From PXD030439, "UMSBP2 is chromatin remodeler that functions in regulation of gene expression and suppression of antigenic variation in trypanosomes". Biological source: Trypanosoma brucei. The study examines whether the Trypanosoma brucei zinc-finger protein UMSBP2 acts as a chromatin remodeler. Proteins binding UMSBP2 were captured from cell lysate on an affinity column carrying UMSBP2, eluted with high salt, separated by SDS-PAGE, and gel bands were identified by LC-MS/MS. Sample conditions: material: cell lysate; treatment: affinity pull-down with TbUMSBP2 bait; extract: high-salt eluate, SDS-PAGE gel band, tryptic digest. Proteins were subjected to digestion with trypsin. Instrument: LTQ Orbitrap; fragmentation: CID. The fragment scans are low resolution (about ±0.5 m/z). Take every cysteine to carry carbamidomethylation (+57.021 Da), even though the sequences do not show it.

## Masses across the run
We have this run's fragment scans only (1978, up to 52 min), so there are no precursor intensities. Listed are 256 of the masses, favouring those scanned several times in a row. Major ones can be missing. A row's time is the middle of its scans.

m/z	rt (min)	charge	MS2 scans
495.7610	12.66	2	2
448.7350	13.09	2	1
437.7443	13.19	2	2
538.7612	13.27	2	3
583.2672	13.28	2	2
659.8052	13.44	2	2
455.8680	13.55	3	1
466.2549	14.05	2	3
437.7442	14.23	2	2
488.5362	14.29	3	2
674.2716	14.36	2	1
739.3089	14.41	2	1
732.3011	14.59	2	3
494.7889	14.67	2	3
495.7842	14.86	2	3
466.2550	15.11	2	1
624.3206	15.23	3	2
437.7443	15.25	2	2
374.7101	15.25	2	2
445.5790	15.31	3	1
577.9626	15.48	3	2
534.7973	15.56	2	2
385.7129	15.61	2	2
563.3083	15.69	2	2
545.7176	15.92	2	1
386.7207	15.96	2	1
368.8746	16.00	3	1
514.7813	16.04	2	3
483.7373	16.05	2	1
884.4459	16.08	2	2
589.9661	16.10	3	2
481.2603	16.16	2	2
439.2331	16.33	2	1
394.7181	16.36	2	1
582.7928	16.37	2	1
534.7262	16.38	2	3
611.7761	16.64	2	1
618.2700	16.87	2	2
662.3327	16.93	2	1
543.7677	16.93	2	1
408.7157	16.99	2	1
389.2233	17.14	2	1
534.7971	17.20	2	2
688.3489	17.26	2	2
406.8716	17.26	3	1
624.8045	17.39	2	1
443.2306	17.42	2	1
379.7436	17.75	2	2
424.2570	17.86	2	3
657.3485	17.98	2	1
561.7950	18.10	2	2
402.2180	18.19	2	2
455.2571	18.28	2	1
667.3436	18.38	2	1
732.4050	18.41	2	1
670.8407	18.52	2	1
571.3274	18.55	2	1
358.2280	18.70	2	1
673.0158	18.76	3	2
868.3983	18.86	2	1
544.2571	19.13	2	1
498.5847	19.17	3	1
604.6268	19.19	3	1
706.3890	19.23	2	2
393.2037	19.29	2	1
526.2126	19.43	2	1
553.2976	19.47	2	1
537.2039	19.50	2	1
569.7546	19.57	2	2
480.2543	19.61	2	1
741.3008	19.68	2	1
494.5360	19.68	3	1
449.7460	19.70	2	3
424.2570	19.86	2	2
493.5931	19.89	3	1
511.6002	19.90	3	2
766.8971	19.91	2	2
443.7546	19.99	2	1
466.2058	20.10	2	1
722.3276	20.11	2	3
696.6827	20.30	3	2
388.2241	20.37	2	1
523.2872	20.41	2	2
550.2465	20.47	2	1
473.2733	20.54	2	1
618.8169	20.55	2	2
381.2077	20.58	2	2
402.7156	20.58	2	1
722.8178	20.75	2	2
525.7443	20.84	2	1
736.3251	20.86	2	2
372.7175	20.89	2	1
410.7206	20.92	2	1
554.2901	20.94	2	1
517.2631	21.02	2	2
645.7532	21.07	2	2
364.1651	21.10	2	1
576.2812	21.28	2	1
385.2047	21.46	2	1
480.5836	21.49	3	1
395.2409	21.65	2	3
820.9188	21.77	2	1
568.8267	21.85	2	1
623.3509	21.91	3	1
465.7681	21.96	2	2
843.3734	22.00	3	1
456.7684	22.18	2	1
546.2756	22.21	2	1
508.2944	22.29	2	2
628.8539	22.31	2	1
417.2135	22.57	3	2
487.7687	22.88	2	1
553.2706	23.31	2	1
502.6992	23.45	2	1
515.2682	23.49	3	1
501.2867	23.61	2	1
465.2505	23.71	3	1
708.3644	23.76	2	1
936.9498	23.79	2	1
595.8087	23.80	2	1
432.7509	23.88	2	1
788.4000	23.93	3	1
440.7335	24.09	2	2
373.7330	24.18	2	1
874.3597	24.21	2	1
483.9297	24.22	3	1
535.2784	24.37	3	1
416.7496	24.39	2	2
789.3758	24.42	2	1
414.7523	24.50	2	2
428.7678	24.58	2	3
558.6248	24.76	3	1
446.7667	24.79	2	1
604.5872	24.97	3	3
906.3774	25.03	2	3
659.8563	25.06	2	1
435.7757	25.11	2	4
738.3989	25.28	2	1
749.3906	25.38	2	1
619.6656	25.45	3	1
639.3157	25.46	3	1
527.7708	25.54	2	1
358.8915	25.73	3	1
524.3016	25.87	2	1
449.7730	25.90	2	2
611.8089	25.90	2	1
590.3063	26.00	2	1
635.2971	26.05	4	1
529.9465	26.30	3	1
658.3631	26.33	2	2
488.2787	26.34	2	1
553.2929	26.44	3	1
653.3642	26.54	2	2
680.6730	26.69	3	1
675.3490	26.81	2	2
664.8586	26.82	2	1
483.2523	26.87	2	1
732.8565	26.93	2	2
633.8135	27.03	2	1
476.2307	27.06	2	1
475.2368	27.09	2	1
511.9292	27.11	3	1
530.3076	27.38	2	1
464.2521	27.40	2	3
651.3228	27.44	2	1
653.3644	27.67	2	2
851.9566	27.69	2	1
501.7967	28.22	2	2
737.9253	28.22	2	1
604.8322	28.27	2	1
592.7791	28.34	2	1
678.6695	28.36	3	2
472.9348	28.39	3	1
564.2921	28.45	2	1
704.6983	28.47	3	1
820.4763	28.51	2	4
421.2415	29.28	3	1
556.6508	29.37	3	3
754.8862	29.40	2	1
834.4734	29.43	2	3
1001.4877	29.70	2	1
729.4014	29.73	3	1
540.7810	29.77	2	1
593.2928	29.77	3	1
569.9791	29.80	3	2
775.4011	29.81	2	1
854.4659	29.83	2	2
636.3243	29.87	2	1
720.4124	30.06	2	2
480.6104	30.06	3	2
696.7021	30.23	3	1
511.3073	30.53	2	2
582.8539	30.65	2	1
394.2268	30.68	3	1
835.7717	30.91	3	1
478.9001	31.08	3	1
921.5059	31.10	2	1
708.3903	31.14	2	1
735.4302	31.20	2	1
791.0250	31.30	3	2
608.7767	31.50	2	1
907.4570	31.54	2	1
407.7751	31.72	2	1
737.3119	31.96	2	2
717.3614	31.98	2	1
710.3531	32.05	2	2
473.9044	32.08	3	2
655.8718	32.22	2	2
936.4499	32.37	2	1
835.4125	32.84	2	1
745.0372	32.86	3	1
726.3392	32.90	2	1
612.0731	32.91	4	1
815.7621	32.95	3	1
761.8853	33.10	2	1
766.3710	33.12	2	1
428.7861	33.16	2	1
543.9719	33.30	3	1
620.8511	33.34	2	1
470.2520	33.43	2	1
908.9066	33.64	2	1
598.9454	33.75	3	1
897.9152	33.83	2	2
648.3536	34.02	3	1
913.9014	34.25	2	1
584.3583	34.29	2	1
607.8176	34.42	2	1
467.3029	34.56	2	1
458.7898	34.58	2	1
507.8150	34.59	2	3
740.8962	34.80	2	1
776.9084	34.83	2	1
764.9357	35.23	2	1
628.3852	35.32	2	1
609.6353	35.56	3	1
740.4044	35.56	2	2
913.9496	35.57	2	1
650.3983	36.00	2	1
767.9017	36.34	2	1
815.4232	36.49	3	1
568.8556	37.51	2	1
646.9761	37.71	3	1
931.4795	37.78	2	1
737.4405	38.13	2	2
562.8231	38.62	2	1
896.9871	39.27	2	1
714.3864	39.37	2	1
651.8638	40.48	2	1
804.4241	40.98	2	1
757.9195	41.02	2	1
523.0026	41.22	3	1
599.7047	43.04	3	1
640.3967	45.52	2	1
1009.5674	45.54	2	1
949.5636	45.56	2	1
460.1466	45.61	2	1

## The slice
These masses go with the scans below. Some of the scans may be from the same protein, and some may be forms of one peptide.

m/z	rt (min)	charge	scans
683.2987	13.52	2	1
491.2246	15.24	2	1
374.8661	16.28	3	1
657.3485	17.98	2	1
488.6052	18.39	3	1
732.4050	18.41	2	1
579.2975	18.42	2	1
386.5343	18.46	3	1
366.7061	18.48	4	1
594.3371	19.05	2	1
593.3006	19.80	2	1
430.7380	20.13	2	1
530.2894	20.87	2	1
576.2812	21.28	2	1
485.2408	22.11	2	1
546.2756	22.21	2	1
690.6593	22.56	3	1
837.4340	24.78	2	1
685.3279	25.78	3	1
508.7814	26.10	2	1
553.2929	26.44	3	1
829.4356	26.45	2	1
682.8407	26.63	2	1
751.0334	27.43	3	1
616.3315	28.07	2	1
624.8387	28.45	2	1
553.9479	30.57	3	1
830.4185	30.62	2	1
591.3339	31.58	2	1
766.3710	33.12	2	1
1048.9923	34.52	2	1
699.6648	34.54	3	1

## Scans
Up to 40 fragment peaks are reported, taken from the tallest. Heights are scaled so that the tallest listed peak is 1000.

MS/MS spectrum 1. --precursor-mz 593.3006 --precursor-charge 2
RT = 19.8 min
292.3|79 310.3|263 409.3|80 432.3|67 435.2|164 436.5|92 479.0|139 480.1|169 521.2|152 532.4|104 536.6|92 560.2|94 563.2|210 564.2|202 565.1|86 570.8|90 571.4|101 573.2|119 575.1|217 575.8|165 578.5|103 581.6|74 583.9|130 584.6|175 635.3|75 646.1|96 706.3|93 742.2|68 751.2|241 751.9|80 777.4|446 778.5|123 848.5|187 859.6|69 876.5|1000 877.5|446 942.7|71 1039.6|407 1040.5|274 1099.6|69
Sequence: RYDEAAAVYK [0.99]
From: Stress-induced protein sti1, putative (Tb05.26K5.210, Q57ZX0)
Assigned peaks:
y2 310.3
y3 409.3
b3 435.2
y4 480.1
p-H2O^2 584.6
b5 635.3
b6 706.3
y7 751.2
b7 777.4
b7+i 778.5
y8-H2O or a8 848.5
b8-NH3 859.6
b8 876.5
b8+i 877.5
b9 1039.6
b9+i 1040.5

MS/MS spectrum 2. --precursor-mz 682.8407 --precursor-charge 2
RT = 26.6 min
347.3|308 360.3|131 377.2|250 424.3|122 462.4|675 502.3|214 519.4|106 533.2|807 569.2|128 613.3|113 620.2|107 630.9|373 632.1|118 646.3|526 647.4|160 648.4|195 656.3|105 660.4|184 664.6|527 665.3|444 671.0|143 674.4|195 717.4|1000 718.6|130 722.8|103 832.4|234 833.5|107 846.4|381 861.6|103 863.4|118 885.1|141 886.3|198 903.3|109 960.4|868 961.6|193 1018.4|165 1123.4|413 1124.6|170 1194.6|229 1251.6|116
Sequence: LGAYNEALADAEK [0.99]
From: Stress-induced protein sti1, putative (Tb05.26K5.210, Q57ZX0)
Assigned peaks:
y3 347.3
a4 377.2
y4 462.4
b5-NH3 502.3
b5 519.4
y5 533.2
y6 646.3
y6+i 647.4
b6 648.4
y7 717.4
y7+i 718.6
b8 832.4
b8+i 833.5
y8 846.4
b9 903.3
y9 960.4
y9+i 961.6
b10 1018.4
y10 1123.4
y11 1194.6
y12 1251.6

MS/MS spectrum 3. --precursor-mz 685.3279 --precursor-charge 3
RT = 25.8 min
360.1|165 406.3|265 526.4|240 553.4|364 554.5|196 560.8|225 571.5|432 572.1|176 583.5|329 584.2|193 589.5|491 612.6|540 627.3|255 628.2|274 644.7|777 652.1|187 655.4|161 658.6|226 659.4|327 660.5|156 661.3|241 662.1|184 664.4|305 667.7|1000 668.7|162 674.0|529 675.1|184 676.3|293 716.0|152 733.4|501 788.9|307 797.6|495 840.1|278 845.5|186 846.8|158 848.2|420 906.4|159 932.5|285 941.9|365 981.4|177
Sequence: [Acetyl]-MDATELKNKGNQEFSSGR [0.90]
From: Stress-induced protein sti1, putative (Tb05.26K5.210, Q57ZX0)
Assigned peaks:
b3 360.1
y4 406.3
y5 553.4
b5-H2O 572.1
y16^3 589.5
y11^2 612.6
y12^2 676.3
y14^2 797.6
y15^2 848.2
y8-H2O 906.4
y9 981.4

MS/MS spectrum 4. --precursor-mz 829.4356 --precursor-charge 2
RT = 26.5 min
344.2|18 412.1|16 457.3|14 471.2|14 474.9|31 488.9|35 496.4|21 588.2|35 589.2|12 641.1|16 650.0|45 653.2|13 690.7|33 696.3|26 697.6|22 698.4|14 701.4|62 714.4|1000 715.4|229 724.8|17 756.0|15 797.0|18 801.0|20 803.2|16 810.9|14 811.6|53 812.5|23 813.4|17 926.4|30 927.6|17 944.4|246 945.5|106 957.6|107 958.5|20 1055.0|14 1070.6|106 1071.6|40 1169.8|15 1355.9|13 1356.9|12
Sequence: MIDEVIKDPSNIQR [0.90]
From: Stress-induced protein sti1, putative (Tb05.26K5.210, Q57ZX0)
Assigned peaks:
b5 588.2
b5+i 589.2
y11^2 650.0
y6-H2O 696.3
y6-NH3 697.6
b6 701.4
y6 714.4
y6+i 715.4
b8-H2O 926.4
b8-H2O+i 927.6
b8 944.4
b8+i 945.5
y8 957.6
y8+i 958.5
y9 1070.6
y9+i 1071.6

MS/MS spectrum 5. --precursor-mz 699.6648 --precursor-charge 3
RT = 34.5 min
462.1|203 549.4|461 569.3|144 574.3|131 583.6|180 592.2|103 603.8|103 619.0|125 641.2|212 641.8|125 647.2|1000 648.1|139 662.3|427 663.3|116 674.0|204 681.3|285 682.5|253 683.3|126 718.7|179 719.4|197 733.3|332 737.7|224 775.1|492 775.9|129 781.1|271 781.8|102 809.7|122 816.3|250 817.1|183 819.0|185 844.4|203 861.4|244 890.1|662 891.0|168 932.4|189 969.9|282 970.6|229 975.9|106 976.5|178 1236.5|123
Sequence: SACFASLHQYAQALSDAEK [0.99]
From: Stress-induced protein sti1, putative (Tb05.26K5.210, Q57ZX0)
Assigned peaks:
y4 462.1
y5 549.4
b10-H2O^2 574.3
b11^2 619.0
y17^3 647.2
y6 662.3
y6+i 663.3
b12-H2O^2 674.0
y12^2 681.3
y7 733.3
y13^2 737.7
b14^2 775.1
y14^2 781.1
y15^2 816.3
y8-NH3 844.4
y8 861.4
y16^2 890.1
y9 932.4
y17^2 969.9
b18^2 975.9
b11 1236.5

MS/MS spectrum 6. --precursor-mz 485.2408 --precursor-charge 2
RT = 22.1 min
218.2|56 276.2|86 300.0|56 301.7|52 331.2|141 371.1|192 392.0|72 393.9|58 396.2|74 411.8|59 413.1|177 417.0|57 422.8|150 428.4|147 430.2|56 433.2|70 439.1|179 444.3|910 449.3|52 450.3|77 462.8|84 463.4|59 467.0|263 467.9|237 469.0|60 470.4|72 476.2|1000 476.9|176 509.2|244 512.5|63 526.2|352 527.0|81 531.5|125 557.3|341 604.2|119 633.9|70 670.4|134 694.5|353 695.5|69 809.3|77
Sequence: CDYTVIAK [0.95]
From: Stress-induced protein sti1, putative (Tb05.26K5.210, Q57ZX0)
Assigned peaks:
y2 218.2
b2 276.2
y3 331.2
y4 430.2
b3 439.1
p-H2O^2 476.2
y5 531.5
y6 694.5
y6+i 695.5
y7 809.3

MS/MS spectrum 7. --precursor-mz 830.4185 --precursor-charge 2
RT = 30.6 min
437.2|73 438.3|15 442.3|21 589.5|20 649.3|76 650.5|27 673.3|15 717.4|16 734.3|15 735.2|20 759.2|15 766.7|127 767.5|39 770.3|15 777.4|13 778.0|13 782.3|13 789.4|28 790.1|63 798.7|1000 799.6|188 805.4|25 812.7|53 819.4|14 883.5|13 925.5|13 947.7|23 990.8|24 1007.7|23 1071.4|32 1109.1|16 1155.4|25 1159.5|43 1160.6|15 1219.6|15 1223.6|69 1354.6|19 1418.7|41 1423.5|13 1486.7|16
Sequence: KLSLFM[Oxidation]M[Oxidation]QPDYVR [0.99]
From: Stress-induced protein sti1, putative (Tb05.26K5.210, Q57ZX0)
Assigned peaks:
y3 437.2
y3+i 438.3
b4 442.3
y5 649.3
y12^2 766.7
y8 1071.4
b10 1223.6
y11 1418.7

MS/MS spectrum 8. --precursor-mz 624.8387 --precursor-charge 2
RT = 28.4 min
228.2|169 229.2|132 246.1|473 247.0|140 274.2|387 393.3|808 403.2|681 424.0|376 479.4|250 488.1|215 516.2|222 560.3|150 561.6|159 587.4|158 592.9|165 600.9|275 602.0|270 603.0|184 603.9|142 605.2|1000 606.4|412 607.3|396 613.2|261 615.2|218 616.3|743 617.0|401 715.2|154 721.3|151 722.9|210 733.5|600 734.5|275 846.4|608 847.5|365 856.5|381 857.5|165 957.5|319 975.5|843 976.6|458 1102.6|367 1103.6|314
Sequence: CIEIKPDFVK [0.99]
From: Stress-induced protein sti1, putative (Tb05.26K5.210, Q57ZX0)
Assigned peaks:
y2-H2O 228.2
y2 or a2 246.1
b2 274.2
y3 393.3
b3 403.2
y7^2 424.0
y8-H2O^2 479.4
a4 or y8^2 488.1
b4 516.2
y5-H2O 587.4
y5 605.2
y5+i 606.4
p-H2O^2 616.3
y6 733.5
y6+i 734.5
y7 846.4
y7+i 847.5
b7 856.5
b7+i 857.5
y8 975.5
y8+i 976.6
b9 1102.6
b9+i 1103.6

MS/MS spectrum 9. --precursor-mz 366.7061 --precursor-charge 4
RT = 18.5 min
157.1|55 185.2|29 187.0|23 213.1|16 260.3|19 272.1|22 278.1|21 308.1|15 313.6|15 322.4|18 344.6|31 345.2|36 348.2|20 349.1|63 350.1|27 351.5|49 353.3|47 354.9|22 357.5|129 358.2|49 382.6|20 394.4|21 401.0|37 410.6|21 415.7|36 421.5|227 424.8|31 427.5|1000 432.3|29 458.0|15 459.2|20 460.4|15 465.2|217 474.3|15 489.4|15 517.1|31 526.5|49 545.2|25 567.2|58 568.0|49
Sequence: ALVEHRNPDTLAK [0.99]
From: Stress-induced protein sti1, putative (Tb05.26K5.210, Q57ZX0)
Assigned peaks:
a2 157.1
b2 185.2
y11-H2O^3 421.5
y11^3 427.5
y4 432.3
y12^3 465.2
y9^2 526.5
b10^2 567.2

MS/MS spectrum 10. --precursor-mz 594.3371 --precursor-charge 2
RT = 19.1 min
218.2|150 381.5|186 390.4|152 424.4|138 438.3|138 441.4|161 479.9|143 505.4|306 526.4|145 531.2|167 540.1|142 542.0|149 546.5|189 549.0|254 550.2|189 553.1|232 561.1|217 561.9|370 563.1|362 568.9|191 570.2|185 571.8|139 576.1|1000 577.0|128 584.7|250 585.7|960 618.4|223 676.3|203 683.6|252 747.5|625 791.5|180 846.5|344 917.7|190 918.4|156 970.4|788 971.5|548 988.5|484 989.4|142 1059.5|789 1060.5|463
Sequence: KAAAVELSAEAK [0.99]
From: Stress-induced protein sti1, putative (Tb05.26K5.210, Q57ZX0)
Assigned peaks:
y2 218.2
b5-NH3 424.4
b5 441.4
y5 505.4
b6 570.2
p-H2O^2 585.7
y6 618.4
b7 683.6
y7 747.5
y8 846.5
y9 917.7
b10 970.4
b10+i 971.5
y10 988.5
y10+i 989.4
y11 1059.5
y11+i 1060.5

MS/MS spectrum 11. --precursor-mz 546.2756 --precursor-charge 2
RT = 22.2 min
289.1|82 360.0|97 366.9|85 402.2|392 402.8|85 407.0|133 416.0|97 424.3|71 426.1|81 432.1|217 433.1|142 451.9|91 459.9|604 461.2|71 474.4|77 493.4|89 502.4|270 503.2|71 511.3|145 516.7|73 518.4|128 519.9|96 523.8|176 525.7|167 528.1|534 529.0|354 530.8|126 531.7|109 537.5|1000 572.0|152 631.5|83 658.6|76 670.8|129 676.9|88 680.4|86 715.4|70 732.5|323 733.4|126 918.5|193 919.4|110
Sequence: [Acetyl]-MDATELKNK [0.99]
From: Stress-induced protein sti1, putative (Tb05.26K5.210, Q57ZX0)
Assigned peaks:
b2 289.1
b3 360.0
y6^2 366.9
y7^2 402.2
y8^2 459.9
b4 461.2
y4 502.4
y4+i 503.2
p-H2O^2 537.5
y5 631.5
y6-NH3 715.4
y6 732.5
y6+i 733.4
y8 918.5
y8+i 919.4

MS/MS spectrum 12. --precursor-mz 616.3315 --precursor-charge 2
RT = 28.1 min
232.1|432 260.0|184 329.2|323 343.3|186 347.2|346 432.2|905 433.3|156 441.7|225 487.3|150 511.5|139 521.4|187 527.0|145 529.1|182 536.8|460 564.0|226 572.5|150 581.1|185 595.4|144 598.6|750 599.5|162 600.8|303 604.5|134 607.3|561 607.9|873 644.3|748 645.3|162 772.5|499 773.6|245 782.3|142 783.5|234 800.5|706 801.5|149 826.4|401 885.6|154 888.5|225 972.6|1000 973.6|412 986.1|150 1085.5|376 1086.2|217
Sequence: CVSLKPDWVK [0.99]
From: Stress-induced protein sti1, putative (Tb05.26K5.210, Q57ZX0)
Assigned peaks:
a2 232.1
b2 260.0
b3-H2O 329.2
b6^2 343.3
b3 347.2
y3 432.2
y3+i 433.3
y8^2 487.3
y9^2 536.8
p-H2O^2 607.3
y5 644.3
y5+i 645.3
y6 772.5
y6+i 773.6
b7-H2O 782.3
b7-NH3 783.5
b7 800.5
b7+i 801.5
y7 885.6
y8 972.6
y8+i 973.6
b9 1085.5

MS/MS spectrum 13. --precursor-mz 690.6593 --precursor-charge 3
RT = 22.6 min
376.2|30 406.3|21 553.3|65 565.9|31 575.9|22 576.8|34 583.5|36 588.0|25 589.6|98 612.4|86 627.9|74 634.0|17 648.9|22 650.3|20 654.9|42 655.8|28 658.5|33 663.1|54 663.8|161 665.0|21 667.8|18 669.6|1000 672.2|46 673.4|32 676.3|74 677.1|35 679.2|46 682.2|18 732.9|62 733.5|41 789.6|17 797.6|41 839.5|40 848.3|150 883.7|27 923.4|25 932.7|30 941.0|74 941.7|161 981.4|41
Compared with scan 3, the neutral mass is about 15.99 Da heavier. Shared peaks include scan 3's y4, y5, y9, y11^2, y12^2, y14^2, y15^2 and y16^3. Moved by the same mass: that scan's b3 to 376.2.
Sequence: [Acetyl]-M[Oxidation]DATELKNKGNQEFSSGR [0.99]
From: Stress-induced protein sti1, putative (Tb05.26K5.210, Q57ZX0)
Assigned peaks:
b3 376.2
y4 406.3
y5 553.3
y16^3 589.6
y11^2 612.4
y12^2 676.3
y13^2 732.9
y14^2 797.6
y15^2 848.3
y17^2 941.0
y9 981.4

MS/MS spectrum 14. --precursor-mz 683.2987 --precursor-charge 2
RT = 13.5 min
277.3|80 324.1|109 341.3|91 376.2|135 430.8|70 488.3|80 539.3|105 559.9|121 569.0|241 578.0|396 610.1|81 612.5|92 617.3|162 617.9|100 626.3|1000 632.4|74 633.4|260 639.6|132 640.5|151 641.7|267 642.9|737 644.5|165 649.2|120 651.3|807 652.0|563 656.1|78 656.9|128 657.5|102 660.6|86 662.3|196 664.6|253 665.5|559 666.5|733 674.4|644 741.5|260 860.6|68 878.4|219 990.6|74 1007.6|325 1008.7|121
Sequence: NPM[Oxidation]EHTTYSNR [0.99]
From: Stress-induced protein sti1, putative (Tb05.26K5.210, Q57ZX0)
Assigned peaks:
b3-H2O 341.3
y3 376.2
y7-H2O^2 430.8
b4 488.3
y4 539.3
y9-H2O^2 569.0
y9^2 578.0
y10^2 626.3
y5 640.5
p-H2O^2 674.4
y6 741.5
y7-H2O 860.6
y7 878.4
y8 1007.6
y8+i 1008.7

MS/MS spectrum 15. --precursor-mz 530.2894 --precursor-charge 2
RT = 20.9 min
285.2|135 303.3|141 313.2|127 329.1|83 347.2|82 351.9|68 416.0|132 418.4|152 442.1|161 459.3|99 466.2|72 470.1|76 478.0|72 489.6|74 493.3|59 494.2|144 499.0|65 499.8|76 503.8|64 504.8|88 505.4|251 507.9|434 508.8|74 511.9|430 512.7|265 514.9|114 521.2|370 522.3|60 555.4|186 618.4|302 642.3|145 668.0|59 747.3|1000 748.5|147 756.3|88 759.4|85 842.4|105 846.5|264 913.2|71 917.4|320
Relative to scan 10, the neutral mass is about 128.10 Da lighter. Recurring here: that scan's y5, y6, y7, y8 and y9. Shifted by that mass: that scan's b5 to 313.2 (b4 here), b6 to 442.1 (b5 here), b7 to 555.4 (b6 here), b10 to 842.4 (b9 here).
Sequence: AAAVELSAEAK [0.99]
From: Stress-induced protein sti1, putative (Tb05.26K5.210, Q57ZX0)
Assigned peaks:
a4 285.2
b4 313.2
y3 347.2
y4 418.4
b5 442.1
y9^2 459.3
y5 505.4
p-H2O^2 521.2
b6 555.4
y6 618.4
b7 642.3
y7 747.3
y7+i 748.5
b9 842.4
y8 846.5
y9 917.4

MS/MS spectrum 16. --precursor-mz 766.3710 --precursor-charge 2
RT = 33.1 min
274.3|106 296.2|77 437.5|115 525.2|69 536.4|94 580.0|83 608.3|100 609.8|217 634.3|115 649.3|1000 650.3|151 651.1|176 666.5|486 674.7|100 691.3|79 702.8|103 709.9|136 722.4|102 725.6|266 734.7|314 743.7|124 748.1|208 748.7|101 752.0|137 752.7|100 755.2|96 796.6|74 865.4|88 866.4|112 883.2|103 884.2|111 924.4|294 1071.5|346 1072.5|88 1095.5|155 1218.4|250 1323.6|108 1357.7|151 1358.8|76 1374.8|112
Against scan 7, this peptide measures about 128.10 Da lighter. The peaks in common include scan 7's y3, y5 and y8. Shifted by that mass: scan 7's b10 to 1095.5 (b9 here).
Sequence: LSLFM[Oxidation]M[Oxidation]QPDYVR [0.99]
From: Stress-induced protein sti1, putative (Tb05.26K5.210, Q57ZX0)
Assigned peaks:
y2 274.3
b3-H2O 296.2
y3 437.5
y8^2 536.4
b5 608.3
y9^2 609.8
y5 649.3
y5+i 650.3
y10^2 666.5
y11^2 709.9
b6 755.2
b7-H2O 865.4
b7-NH3 866.4
b7 883.2
y7 924.4
y8 1071.5
y8+i 1072.5
b9 1095.5
y9 1218.4
b11 1357.7
b11+i 1358.8

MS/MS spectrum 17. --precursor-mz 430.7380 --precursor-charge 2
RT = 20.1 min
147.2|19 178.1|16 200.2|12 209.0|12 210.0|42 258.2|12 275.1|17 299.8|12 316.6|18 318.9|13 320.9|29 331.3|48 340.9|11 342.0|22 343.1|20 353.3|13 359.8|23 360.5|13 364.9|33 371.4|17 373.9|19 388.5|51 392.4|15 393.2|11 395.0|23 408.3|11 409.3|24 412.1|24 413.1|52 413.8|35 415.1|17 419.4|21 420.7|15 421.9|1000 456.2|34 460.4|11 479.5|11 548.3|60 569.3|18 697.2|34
Sequence: QALCLQK [0.85]
From: Stress-induced protein sti1, putative (Tb05.26K5.210, Q57ZX0)
Assigned peaks:
y5^2 331.3
y3 388.5
p-H2O^2 421.9
b4-NH3 456.2
y4 548.3
b6-NH3 697.2

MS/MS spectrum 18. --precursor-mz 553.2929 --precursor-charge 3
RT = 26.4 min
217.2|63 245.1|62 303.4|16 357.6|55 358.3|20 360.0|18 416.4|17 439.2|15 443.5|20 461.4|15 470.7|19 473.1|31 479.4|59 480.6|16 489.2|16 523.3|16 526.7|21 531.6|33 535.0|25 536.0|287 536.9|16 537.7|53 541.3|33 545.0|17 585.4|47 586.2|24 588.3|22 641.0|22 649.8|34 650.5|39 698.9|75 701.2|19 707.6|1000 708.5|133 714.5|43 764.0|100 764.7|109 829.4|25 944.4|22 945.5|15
Same neutral mass as scan 4, at another charge and at about the same time. The peaks in common include that scan's b5, b8, y6 and y11^2.
Sequence: MIDEVIKDPSNIQR [0.99]
From: Stress-induced protein sti1, putative (Tb05.26K5.210, Q57ZX0)
Assigned peaks:
a2 217.2
b2 245.1
y8^2 479.4
b4 489.2
y9^2 536.0
y10^2 585.4
b5 588.3
y11-H2O^2 641.0
y11^2 649.8
y12^2 707.6
y6 714.5
y13^2 764.0
b8 944.4
b8+i 945.5

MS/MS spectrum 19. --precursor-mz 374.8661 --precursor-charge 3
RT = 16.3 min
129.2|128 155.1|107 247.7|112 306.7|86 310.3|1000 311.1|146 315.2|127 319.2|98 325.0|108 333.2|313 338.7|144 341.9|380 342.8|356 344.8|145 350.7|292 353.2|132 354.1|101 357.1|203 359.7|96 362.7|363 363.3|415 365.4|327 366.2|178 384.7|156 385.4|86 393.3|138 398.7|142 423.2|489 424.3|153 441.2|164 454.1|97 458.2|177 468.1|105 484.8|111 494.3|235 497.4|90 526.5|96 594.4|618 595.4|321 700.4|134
Sequence: AKEEGNALYK [0.99]
From: Stress-induced protein sti1, putative (Tb05.26K5.210, Q57ZX0)
Assigned peaks:
y4^2 247.7
y2 310.3
b6^2 315.2
y6^2 333.2
b7^2 350.7
y3 423.2
y3+i 424.3
b4-NH3 441.2
b4 458.2
y4 494.3
y9^2 526.5
b7 700.4

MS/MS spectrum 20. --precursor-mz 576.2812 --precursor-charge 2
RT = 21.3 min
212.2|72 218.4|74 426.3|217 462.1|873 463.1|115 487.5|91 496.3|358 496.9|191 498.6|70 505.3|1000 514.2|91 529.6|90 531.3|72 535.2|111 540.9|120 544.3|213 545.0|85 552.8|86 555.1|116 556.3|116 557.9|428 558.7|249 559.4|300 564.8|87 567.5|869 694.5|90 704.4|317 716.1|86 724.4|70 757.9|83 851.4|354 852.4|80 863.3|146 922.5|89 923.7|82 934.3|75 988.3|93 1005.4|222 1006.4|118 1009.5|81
Sequence: AASAM[Oxidation]QNPFAK [0.99]
From: Stress-induced protein sti1, putative (Tb05.26K5.210, Q57ZX0)
Assigned peaks:
b3-H2O 212.2
y2 218.4
y7^2 426.3
y4 or y8^2 462.1
y9^2 505.3
y10^2 540.9
p-H2O^2 567.5
y6 704.4
y7 851.4
y7+i 852.4
y8 922.5
b9 934.3
b10-NH3 988.3
b10 1005.4
b10+i 1006.4
y9 1009.5

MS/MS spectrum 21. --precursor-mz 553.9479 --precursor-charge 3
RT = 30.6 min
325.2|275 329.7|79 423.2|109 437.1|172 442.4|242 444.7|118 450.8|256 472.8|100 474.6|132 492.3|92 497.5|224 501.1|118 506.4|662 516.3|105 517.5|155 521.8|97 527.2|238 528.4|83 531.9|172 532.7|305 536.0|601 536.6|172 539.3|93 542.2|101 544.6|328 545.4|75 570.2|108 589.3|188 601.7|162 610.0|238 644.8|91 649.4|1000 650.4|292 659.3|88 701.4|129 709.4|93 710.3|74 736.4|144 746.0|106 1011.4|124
Compared with scan 16, the neutral mass is about 128.09 Da heavier. Shared peaks include scan 16's y3, y5, y8^2 and y9^2. Shifted by that mass: scan 16's b5 to 736.4 (b6 here), b7 to 1011.4 (b8 here).
Sequence: KLSLFM[Oxidation]M[Oxidation]QPDYVR [0.99]
From: Stress-induced protein sti1, putative (Tb05.26K5.210, Q57ZX0)
Assigned peaks:
y5^2 325.2
y3 437.1
b7^2 or b4 442.4
b8-H2O^2 497.5
b8^2 506.4
y8-H2O^2 527.2
y8^2 536.0
b5 589.3
y9^2 610.0
y5 649.4
y5+i 650.4
b6 736.4
b8 1011.4

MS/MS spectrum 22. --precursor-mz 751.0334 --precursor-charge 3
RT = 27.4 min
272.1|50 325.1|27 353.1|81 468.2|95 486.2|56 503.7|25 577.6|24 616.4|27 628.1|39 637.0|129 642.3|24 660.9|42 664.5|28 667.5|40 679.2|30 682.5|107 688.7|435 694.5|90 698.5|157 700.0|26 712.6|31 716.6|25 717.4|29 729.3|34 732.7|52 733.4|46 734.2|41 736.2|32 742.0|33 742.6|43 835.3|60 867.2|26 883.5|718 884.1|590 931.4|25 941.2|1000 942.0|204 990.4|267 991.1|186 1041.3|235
Sequence: GLTVDPSSTACSEGIASVEKDK [0.90]
From: Stress-induced protein sti1, putative (Tb05.26K5.210, Q57ZX0)
Assigned peaks:
b3 272.1
b4-H2O or y6^2 353.1
b5-H2O 468.2
b5 486.2
y20^3 694.5
y17^2 883.5
b19^2 931.4
y18^2 941.2
y19^2 990.4
y20^2 1041.3

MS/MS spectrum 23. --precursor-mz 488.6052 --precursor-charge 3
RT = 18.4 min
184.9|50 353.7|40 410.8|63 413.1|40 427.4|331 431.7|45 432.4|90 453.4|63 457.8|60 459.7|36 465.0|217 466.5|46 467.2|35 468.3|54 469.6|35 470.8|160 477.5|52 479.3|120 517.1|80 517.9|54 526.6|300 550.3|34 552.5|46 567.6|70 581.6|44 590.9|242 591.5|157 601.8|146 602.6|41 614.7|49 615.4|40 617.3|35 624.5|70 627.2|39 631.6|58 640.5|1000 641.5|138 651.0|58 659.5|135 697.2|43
Same neutral mass as scan 9, at another charge and at about the same time. Shared peaks include scan 9's y4, y9^2, y11^3 and y12^3.
Sequence: ALVEHRNPDTLAK [0.99]
From: Stress-induced protein sti1, putative (Tb05.26K5.210, Q57ZX0)
Assigned peaks:
b6^2 353.7
b4 413.1
y11^3 427.4
y4 432.4
y8^2 457.8
y12^3 465.0
b9^2 517.1
y9^2 526.6
b5 550.3
y10^2 590.9
y11^2 640.5
b12^2 659.5

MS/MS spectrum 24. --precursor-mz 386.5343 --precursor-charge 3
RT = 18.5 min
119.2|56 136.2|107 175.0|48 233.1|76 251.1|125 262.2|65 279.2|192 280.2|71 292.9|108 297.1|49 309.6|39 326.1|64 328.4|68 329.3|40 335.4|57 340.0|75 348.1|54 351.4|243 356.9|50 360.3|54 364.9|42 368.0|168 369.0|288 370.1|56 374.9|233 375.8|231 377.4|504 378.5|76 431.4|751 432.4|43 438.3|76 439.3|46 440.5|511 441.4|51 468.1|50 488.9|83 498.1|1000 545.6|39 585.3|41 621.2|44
Sequence: YDEAAAVYKK [0.99]
From: Stress-induced protein sti1, putative (Tb05.26K5.210, Q57ZX0)
Assigned peaks:
imm. Y 136.2
a2 or y7^3 251.1
b2 279.2
y8-H2O^2 431.4
y3 438.3
y8^2 440.5
y9-H2O^2 488.9
y9^2 498.1
b6 621.2

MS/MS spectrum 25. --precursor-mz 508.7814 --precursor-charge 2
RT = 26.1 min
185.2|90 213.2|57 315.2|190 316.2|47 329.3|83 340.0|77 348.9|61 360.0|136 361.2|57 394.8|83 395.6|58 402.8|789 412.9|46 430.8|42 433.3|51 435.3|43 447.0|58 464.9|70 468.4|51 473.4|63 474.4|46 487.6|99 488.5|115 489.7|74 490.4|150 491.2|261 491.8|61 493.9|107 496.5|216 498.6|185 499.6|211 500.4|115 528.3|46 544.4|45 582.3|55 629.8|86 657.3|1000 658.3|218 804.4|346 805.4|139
Sequence: VLFPGEQAR [0.30]
From: Ribonuclease, putative (Tb08.28F14.230, Q57W87), if the peptide is right
Assigned peaks:
a2 185.2
b2 213.2
y6^2 329.3
b3 360.0
y7^2 402.8
p-H2O^2 499.6
y6 657.3
y6+i 658.3
y7 804.4
y7+i 805.4

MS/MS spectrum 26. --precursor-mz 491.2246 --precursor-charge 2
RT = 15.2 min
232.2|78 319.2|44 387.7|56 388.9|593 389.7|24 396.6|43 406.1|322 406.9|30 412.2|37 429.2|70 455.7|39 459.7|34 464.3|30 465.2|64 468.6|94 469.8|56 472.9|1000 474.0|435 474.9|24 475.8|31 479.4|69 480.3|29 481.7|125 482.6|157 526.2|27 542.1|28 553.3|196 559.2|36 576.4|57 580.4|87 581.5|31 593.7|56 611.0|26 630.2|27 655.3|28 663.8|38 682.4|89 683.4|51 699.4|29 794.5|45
Sequence: GNQEFSSGR [0.99]
From: Stress-induced protein sti1, putative (Tb05.26K5.210, Q57ZX0)
Assigned peaks:
y2 232.2
y3 319.2
y4 406.1
b4-NH3 412.2
b4 429.2
y5 553.3
b5 576.4
y6 682.4
y6+i 683.4

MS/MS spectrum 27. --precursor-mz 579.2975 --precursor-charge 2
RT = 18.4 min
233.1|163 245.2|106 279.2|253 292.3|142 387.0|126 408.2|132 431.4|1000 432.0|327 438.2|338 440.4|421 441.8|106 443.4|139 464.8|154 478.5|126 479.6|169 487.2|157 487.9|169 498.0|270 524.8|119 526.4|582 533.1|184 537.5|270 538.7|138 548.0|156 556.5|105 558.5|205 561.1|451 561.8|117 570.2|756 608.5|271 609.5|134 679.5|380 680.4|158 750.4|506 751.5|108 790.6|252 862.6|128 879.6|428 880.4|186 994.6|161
Same neutral mass as scan 24, in a different charge state and at about the same time. Shared peaks include scan 24's b2, y3, y8^2 and y9^2.
Sequence: YDEAAAVYKK [0.99]
From: Stress-induced protein sti1, putative (Tb05.26K5.210, Q57ZX0)
Assigned peaks:
b2 279.2
b3 408.2
y3 438.2
y8^2 440.4
y9^2 498.0
y4 537.5
p-H2O^2 570.2
y5 608.5
y5+i 609.5
y6 679.5
y6+i 680.4
y7 750.4
y7+i 751.5
y8-NH3 862.6
y8 879.6
y8+i 880.4
y9 994.6

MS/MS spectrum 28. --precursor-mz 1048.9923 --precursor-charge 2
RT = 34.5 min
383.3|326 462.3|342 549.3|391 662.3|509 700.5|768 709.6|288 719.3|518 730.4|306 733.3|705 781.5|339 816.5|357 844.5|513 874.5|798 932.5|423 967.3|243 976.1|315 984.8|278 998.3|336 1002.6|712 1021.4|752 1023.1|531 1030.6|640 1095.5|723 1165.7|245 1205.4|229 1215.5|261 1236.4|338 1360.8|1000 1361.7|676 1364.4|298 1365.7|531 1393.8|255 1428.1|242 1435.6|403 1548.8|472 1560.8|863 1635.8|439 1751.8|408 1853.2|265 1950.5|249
Same neutral mass as scan 5, in a different charge state and at about the same time. Shared peaks include scan 5's b11, b18^2, y4, y5, y6, y7, y9 and y15^2.
Sequence: SACFASLHQYAQALSDAEK [0.99]
From: Stress-induced protein sti1, putative (Tb05.26K5.210, Q57ZX0)
Assigned peaks:
y4 462.3
y5 549.3
y6 662.3
b13-H2O^2 or a7 709.6
b7-H2O 719.3
y7 733.3
y15^2 816.5
b8 874.5
y9 932.5
b18-H2O^2 or b18-NH3^2 967.3
b18^2 976.1
b9 1002.6
y10 1095.5
b10 1165.7
y11-H2O 1205.4
b11 1236.4
y12 1360.8
y12+i 1361.7
b12 1364.4
b13 1435.6
b14 1548.8
y14 1560.8
b15 1635.8

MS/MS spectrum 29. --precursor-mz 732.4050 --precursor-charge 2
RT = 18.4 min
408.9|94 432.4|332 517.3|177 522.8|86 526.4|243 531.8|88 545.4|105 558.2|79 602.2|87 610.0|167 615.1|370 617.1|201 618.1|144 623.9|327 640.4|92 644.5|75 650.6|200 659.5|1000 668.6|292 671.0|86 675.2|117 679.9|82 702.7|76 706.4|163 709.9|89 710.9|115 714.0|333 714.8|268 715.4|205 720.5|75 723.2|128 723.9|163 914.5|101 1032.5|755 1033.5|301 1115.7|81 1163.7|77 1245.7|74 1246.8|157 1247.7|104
The same neutral mass as scan 23, at another charge and at about the same time. Recurring here: scan 23's b12^2, y4, y9^2 and y11^2.
Sequence: ALVEHRNPDTLAK [0.99]
From: Stress-induced protein sti1, putative (Tb05.26K5.210, Q57ZX0)
Assigned peaks:
y4 432.4
y9^2 526.4
b11^2 623.9
y11^2 640.4
y6 644.5
b12^2 659.5
b6 706.4
p-H2O^2 723.2
y8 914.5
b9 1032.5
b9+i 1033.5
b10-H2O 1115.7
y10-NH3 1163.7
b11 1246.8
b11+i 1247.7

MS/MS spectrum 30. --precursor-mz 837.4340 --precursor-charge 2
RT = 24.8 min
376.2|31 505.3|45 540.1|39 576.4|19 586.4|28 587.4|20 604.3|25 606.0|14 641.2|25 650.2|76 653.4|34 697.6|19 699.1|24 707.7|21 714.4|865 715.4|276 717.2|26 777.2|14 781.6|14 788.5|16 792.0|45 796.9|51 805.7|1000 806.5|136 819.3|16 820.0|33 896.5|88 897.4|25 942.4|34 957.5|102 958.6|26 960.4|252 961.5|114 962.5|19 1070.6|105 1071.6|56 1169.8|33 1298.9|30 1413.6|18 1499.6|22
Relative to scan 18, this peptide measures about 16.00 Da heavier. The peaks in common include scan 18's y6, y11^2 and y12^2. Shifted by that mass: scan 18's b4 to 505.3, b5 to 604.3, b8 to 960.4.
Sequence: M[Oxidation]IDEVIKDPSNIQR [0.99]
From: Stress-induced protein sti1, putative (Tb05.26K5.210, Q57ZX0)
Assigned peaks:
b3 376.2
b4 505.3
b5-H2O 586.4
b5 604.3
y11^2 650.2
y12^2 707.7
y6 714.4
y6+i 715.4
b6 717.2
b8-H2O 942.4
y8 957.5
y8+i 958.6
b8 960.4
b8+i 961.5
y9 1070.6
y9+i 1071.6
y10 1169.8
y11 1298.9
b13 1499.6

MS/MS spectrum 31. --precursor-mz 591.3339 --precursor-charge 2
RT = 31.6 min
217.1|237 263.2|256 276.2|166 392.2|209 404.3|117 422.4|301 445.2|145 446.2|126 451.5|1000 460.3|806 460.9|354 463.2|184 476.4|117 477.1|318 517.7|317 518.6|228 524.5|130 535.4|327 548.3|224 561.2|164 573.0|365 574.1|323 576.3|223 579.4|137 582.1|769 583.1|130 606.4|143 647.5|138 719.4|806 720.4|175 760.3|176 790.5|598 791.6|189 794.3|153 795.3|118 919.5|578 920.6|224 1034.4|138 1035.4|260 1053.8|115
Sequence: FDEAIALFKK [0.99]
From: Stress-induced protein sti1, putative (Tb05.26K5.210, Q57ZX0)
Assigned peaks:
b2 263.2
b3 392.2
y3-H2O 404.3
y3 422.4
b4-H2O 445.2
y8^2 460.3
b4 463.2
y9^2 517.7
y4 535.4
a5 548.3
b5 576.3
p-H2O^2 582.1
y5 606.4
b6 647.5
y6 719.4
y6+i 720.4
b7 760.3
y7 790.5
y7+i 791.6
y8 919.5
y8+i 920.6
y9 1034.4
b9 1035.4

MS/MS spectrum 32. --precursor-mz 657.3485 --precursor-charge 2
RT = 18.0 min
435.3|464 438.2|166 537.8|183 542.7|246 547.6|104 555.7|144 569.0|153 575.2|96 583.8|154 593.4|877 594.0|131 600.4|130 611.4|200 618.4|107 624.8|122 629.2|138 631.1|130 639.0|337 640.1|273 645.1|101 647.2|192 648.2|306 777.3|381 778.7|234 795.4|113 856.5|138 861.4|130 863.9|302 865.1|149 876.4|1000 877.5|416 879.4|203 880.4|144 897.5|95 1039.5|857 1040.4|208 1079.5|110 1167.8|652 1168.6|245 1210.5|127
Against scan 1, the neutral mass is about 128.10 Da heavier. The peaks in common include scan 1's b3, b7, b8 and b9. Shifted by that mass: that scan's y2 to 438.2 (y3 here), y7 to 879.4 (y8 here).
Sequence: RYDEAAAVYKK [0.98]
From: Stress-induced protein sti1, putative (Tb05.26K5.210, Q57ZX0)
Assigned peaks:
b3 435.3
y3 438.2
p-H2O^2 648.2
b7 777.3
y8-H2O 861.4
b8 876.4
b8+i 877.5
y8 879.4
y8+i 880.4
b9 1039.5
b9+i 1040.4
b10 1167.8
b10+i 1168.6

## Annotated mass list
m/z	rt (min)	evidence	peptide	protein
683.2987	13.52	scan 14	NPM[Oxidation]EHTTYSNR	Tb05.26K5.210
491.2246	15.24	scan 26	GNQEFSSGR	Tb05.26K5.210
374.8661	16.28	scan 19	AKEEGNALYK	Tb05.26K5.210
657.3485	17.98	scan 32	RYDEAAAVYKK	Tb05.26K5.210
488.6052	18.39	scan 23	ALVEHRNPDTLAK	Tb05.26K5.210
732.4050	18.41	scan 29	ALVEHRNPDTLAK	Tb05.26K5.210
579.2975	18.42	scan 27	YDEAAAVYKK	Tb05.26K5.210
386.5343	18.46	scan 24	YDEAAAVYKK	Tb05.26K5.210
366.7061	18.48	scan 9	ALVEHRNPDTLAK	Tb05.26K5.210
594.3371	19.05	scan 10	KAAAVELSAEAK	Tb05.26K5.210
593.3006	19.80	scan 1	RYDEAAAVYK	Tb05.26K5.210
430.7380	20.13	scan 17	QALCLQK	Tb05.26K5.210
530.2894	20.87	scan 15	AAAVELSAEAK	Tb05.26K5.210
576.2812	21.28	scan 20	AASAM[Oxidation]QNPFAK	Tb05.26K5.210
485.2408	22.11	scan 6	CDYTVIAK	Tb05.26K5.210
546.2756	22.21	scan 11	[Acetyl]-MDATELKNK	Tb05.26K5.210
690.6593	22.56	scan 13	[Acetyl]-M[Oxidation]DATELKNKGNQEFSSGR	Tb05.26K5.210
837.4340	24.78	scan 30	M[Oxidation]IDEVIKDPSNIQR	Tb05.26K5.210
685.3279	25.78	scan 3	[Acetyl]-MDATELKNKGNQEFSSGR	Tb05.26K5.210
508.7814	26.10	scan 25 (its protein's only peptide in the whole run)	VLFPGEQAR (only a guess)	Tb08.28F14.230, if the peptide is right (rests on one peptide)
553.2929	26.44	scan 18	MIDEVIKDPSNIQR	Tb05.26K5.210
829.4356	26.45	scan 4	MIDEVIKDPSNIQR	Tb05.26K5.210
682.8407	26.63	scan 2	LGAYNEALADAEK	Tb05.26K5.210
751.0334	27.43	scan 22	GLTVDPSSTACSEGIASVEKDK	Tb05.26K5.210
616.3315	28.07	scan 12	CVSLKPDWVK	Tb05.26K5.210
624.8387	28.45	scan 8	CIEIKPDFVK	Tb05.26K5.210
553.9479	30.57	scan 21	KLSLFM[Oxidation]M[Oxidation]QPDYVR	Tb05.26K5.210
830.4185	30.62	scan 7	KLSLFM[Oxidation]M[Oxidation]QPDYVR	Tb05.26K5.210
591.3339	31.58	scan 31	FDEAIALFKK	Tb05.26K5.210
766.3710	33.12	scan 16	LSLFM[Oxidation]M[Oxidation]QPDYVR	Tb05.26K5.210
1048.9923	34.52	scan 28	SACFASLHQYAQALSDAEK	Tb05.26K5.210
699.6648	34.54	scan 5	SACFASLHQYAQALSDAEK	Tb05.26K5.210

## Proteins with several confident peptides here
- Scans 1, 2, 3, 4, 5, 6, 7, 8, 9, 10, 11, 12, 13, 14, 15, 16, 17, 18, 19, 20, 21, 22, 23, 24, 26, 27, 28, 29, 30, 31 and 32: 23 peptides of Stress-induced protein sti1, putative (Tb05.26K5.210, Q57ZX0). These scans cover residues 1-18, 44-72, 86-129, 144-170, 214-225, 230-239, 296-303, 308-314, 318-340, 392-402 and 409-431 of its 550 residues.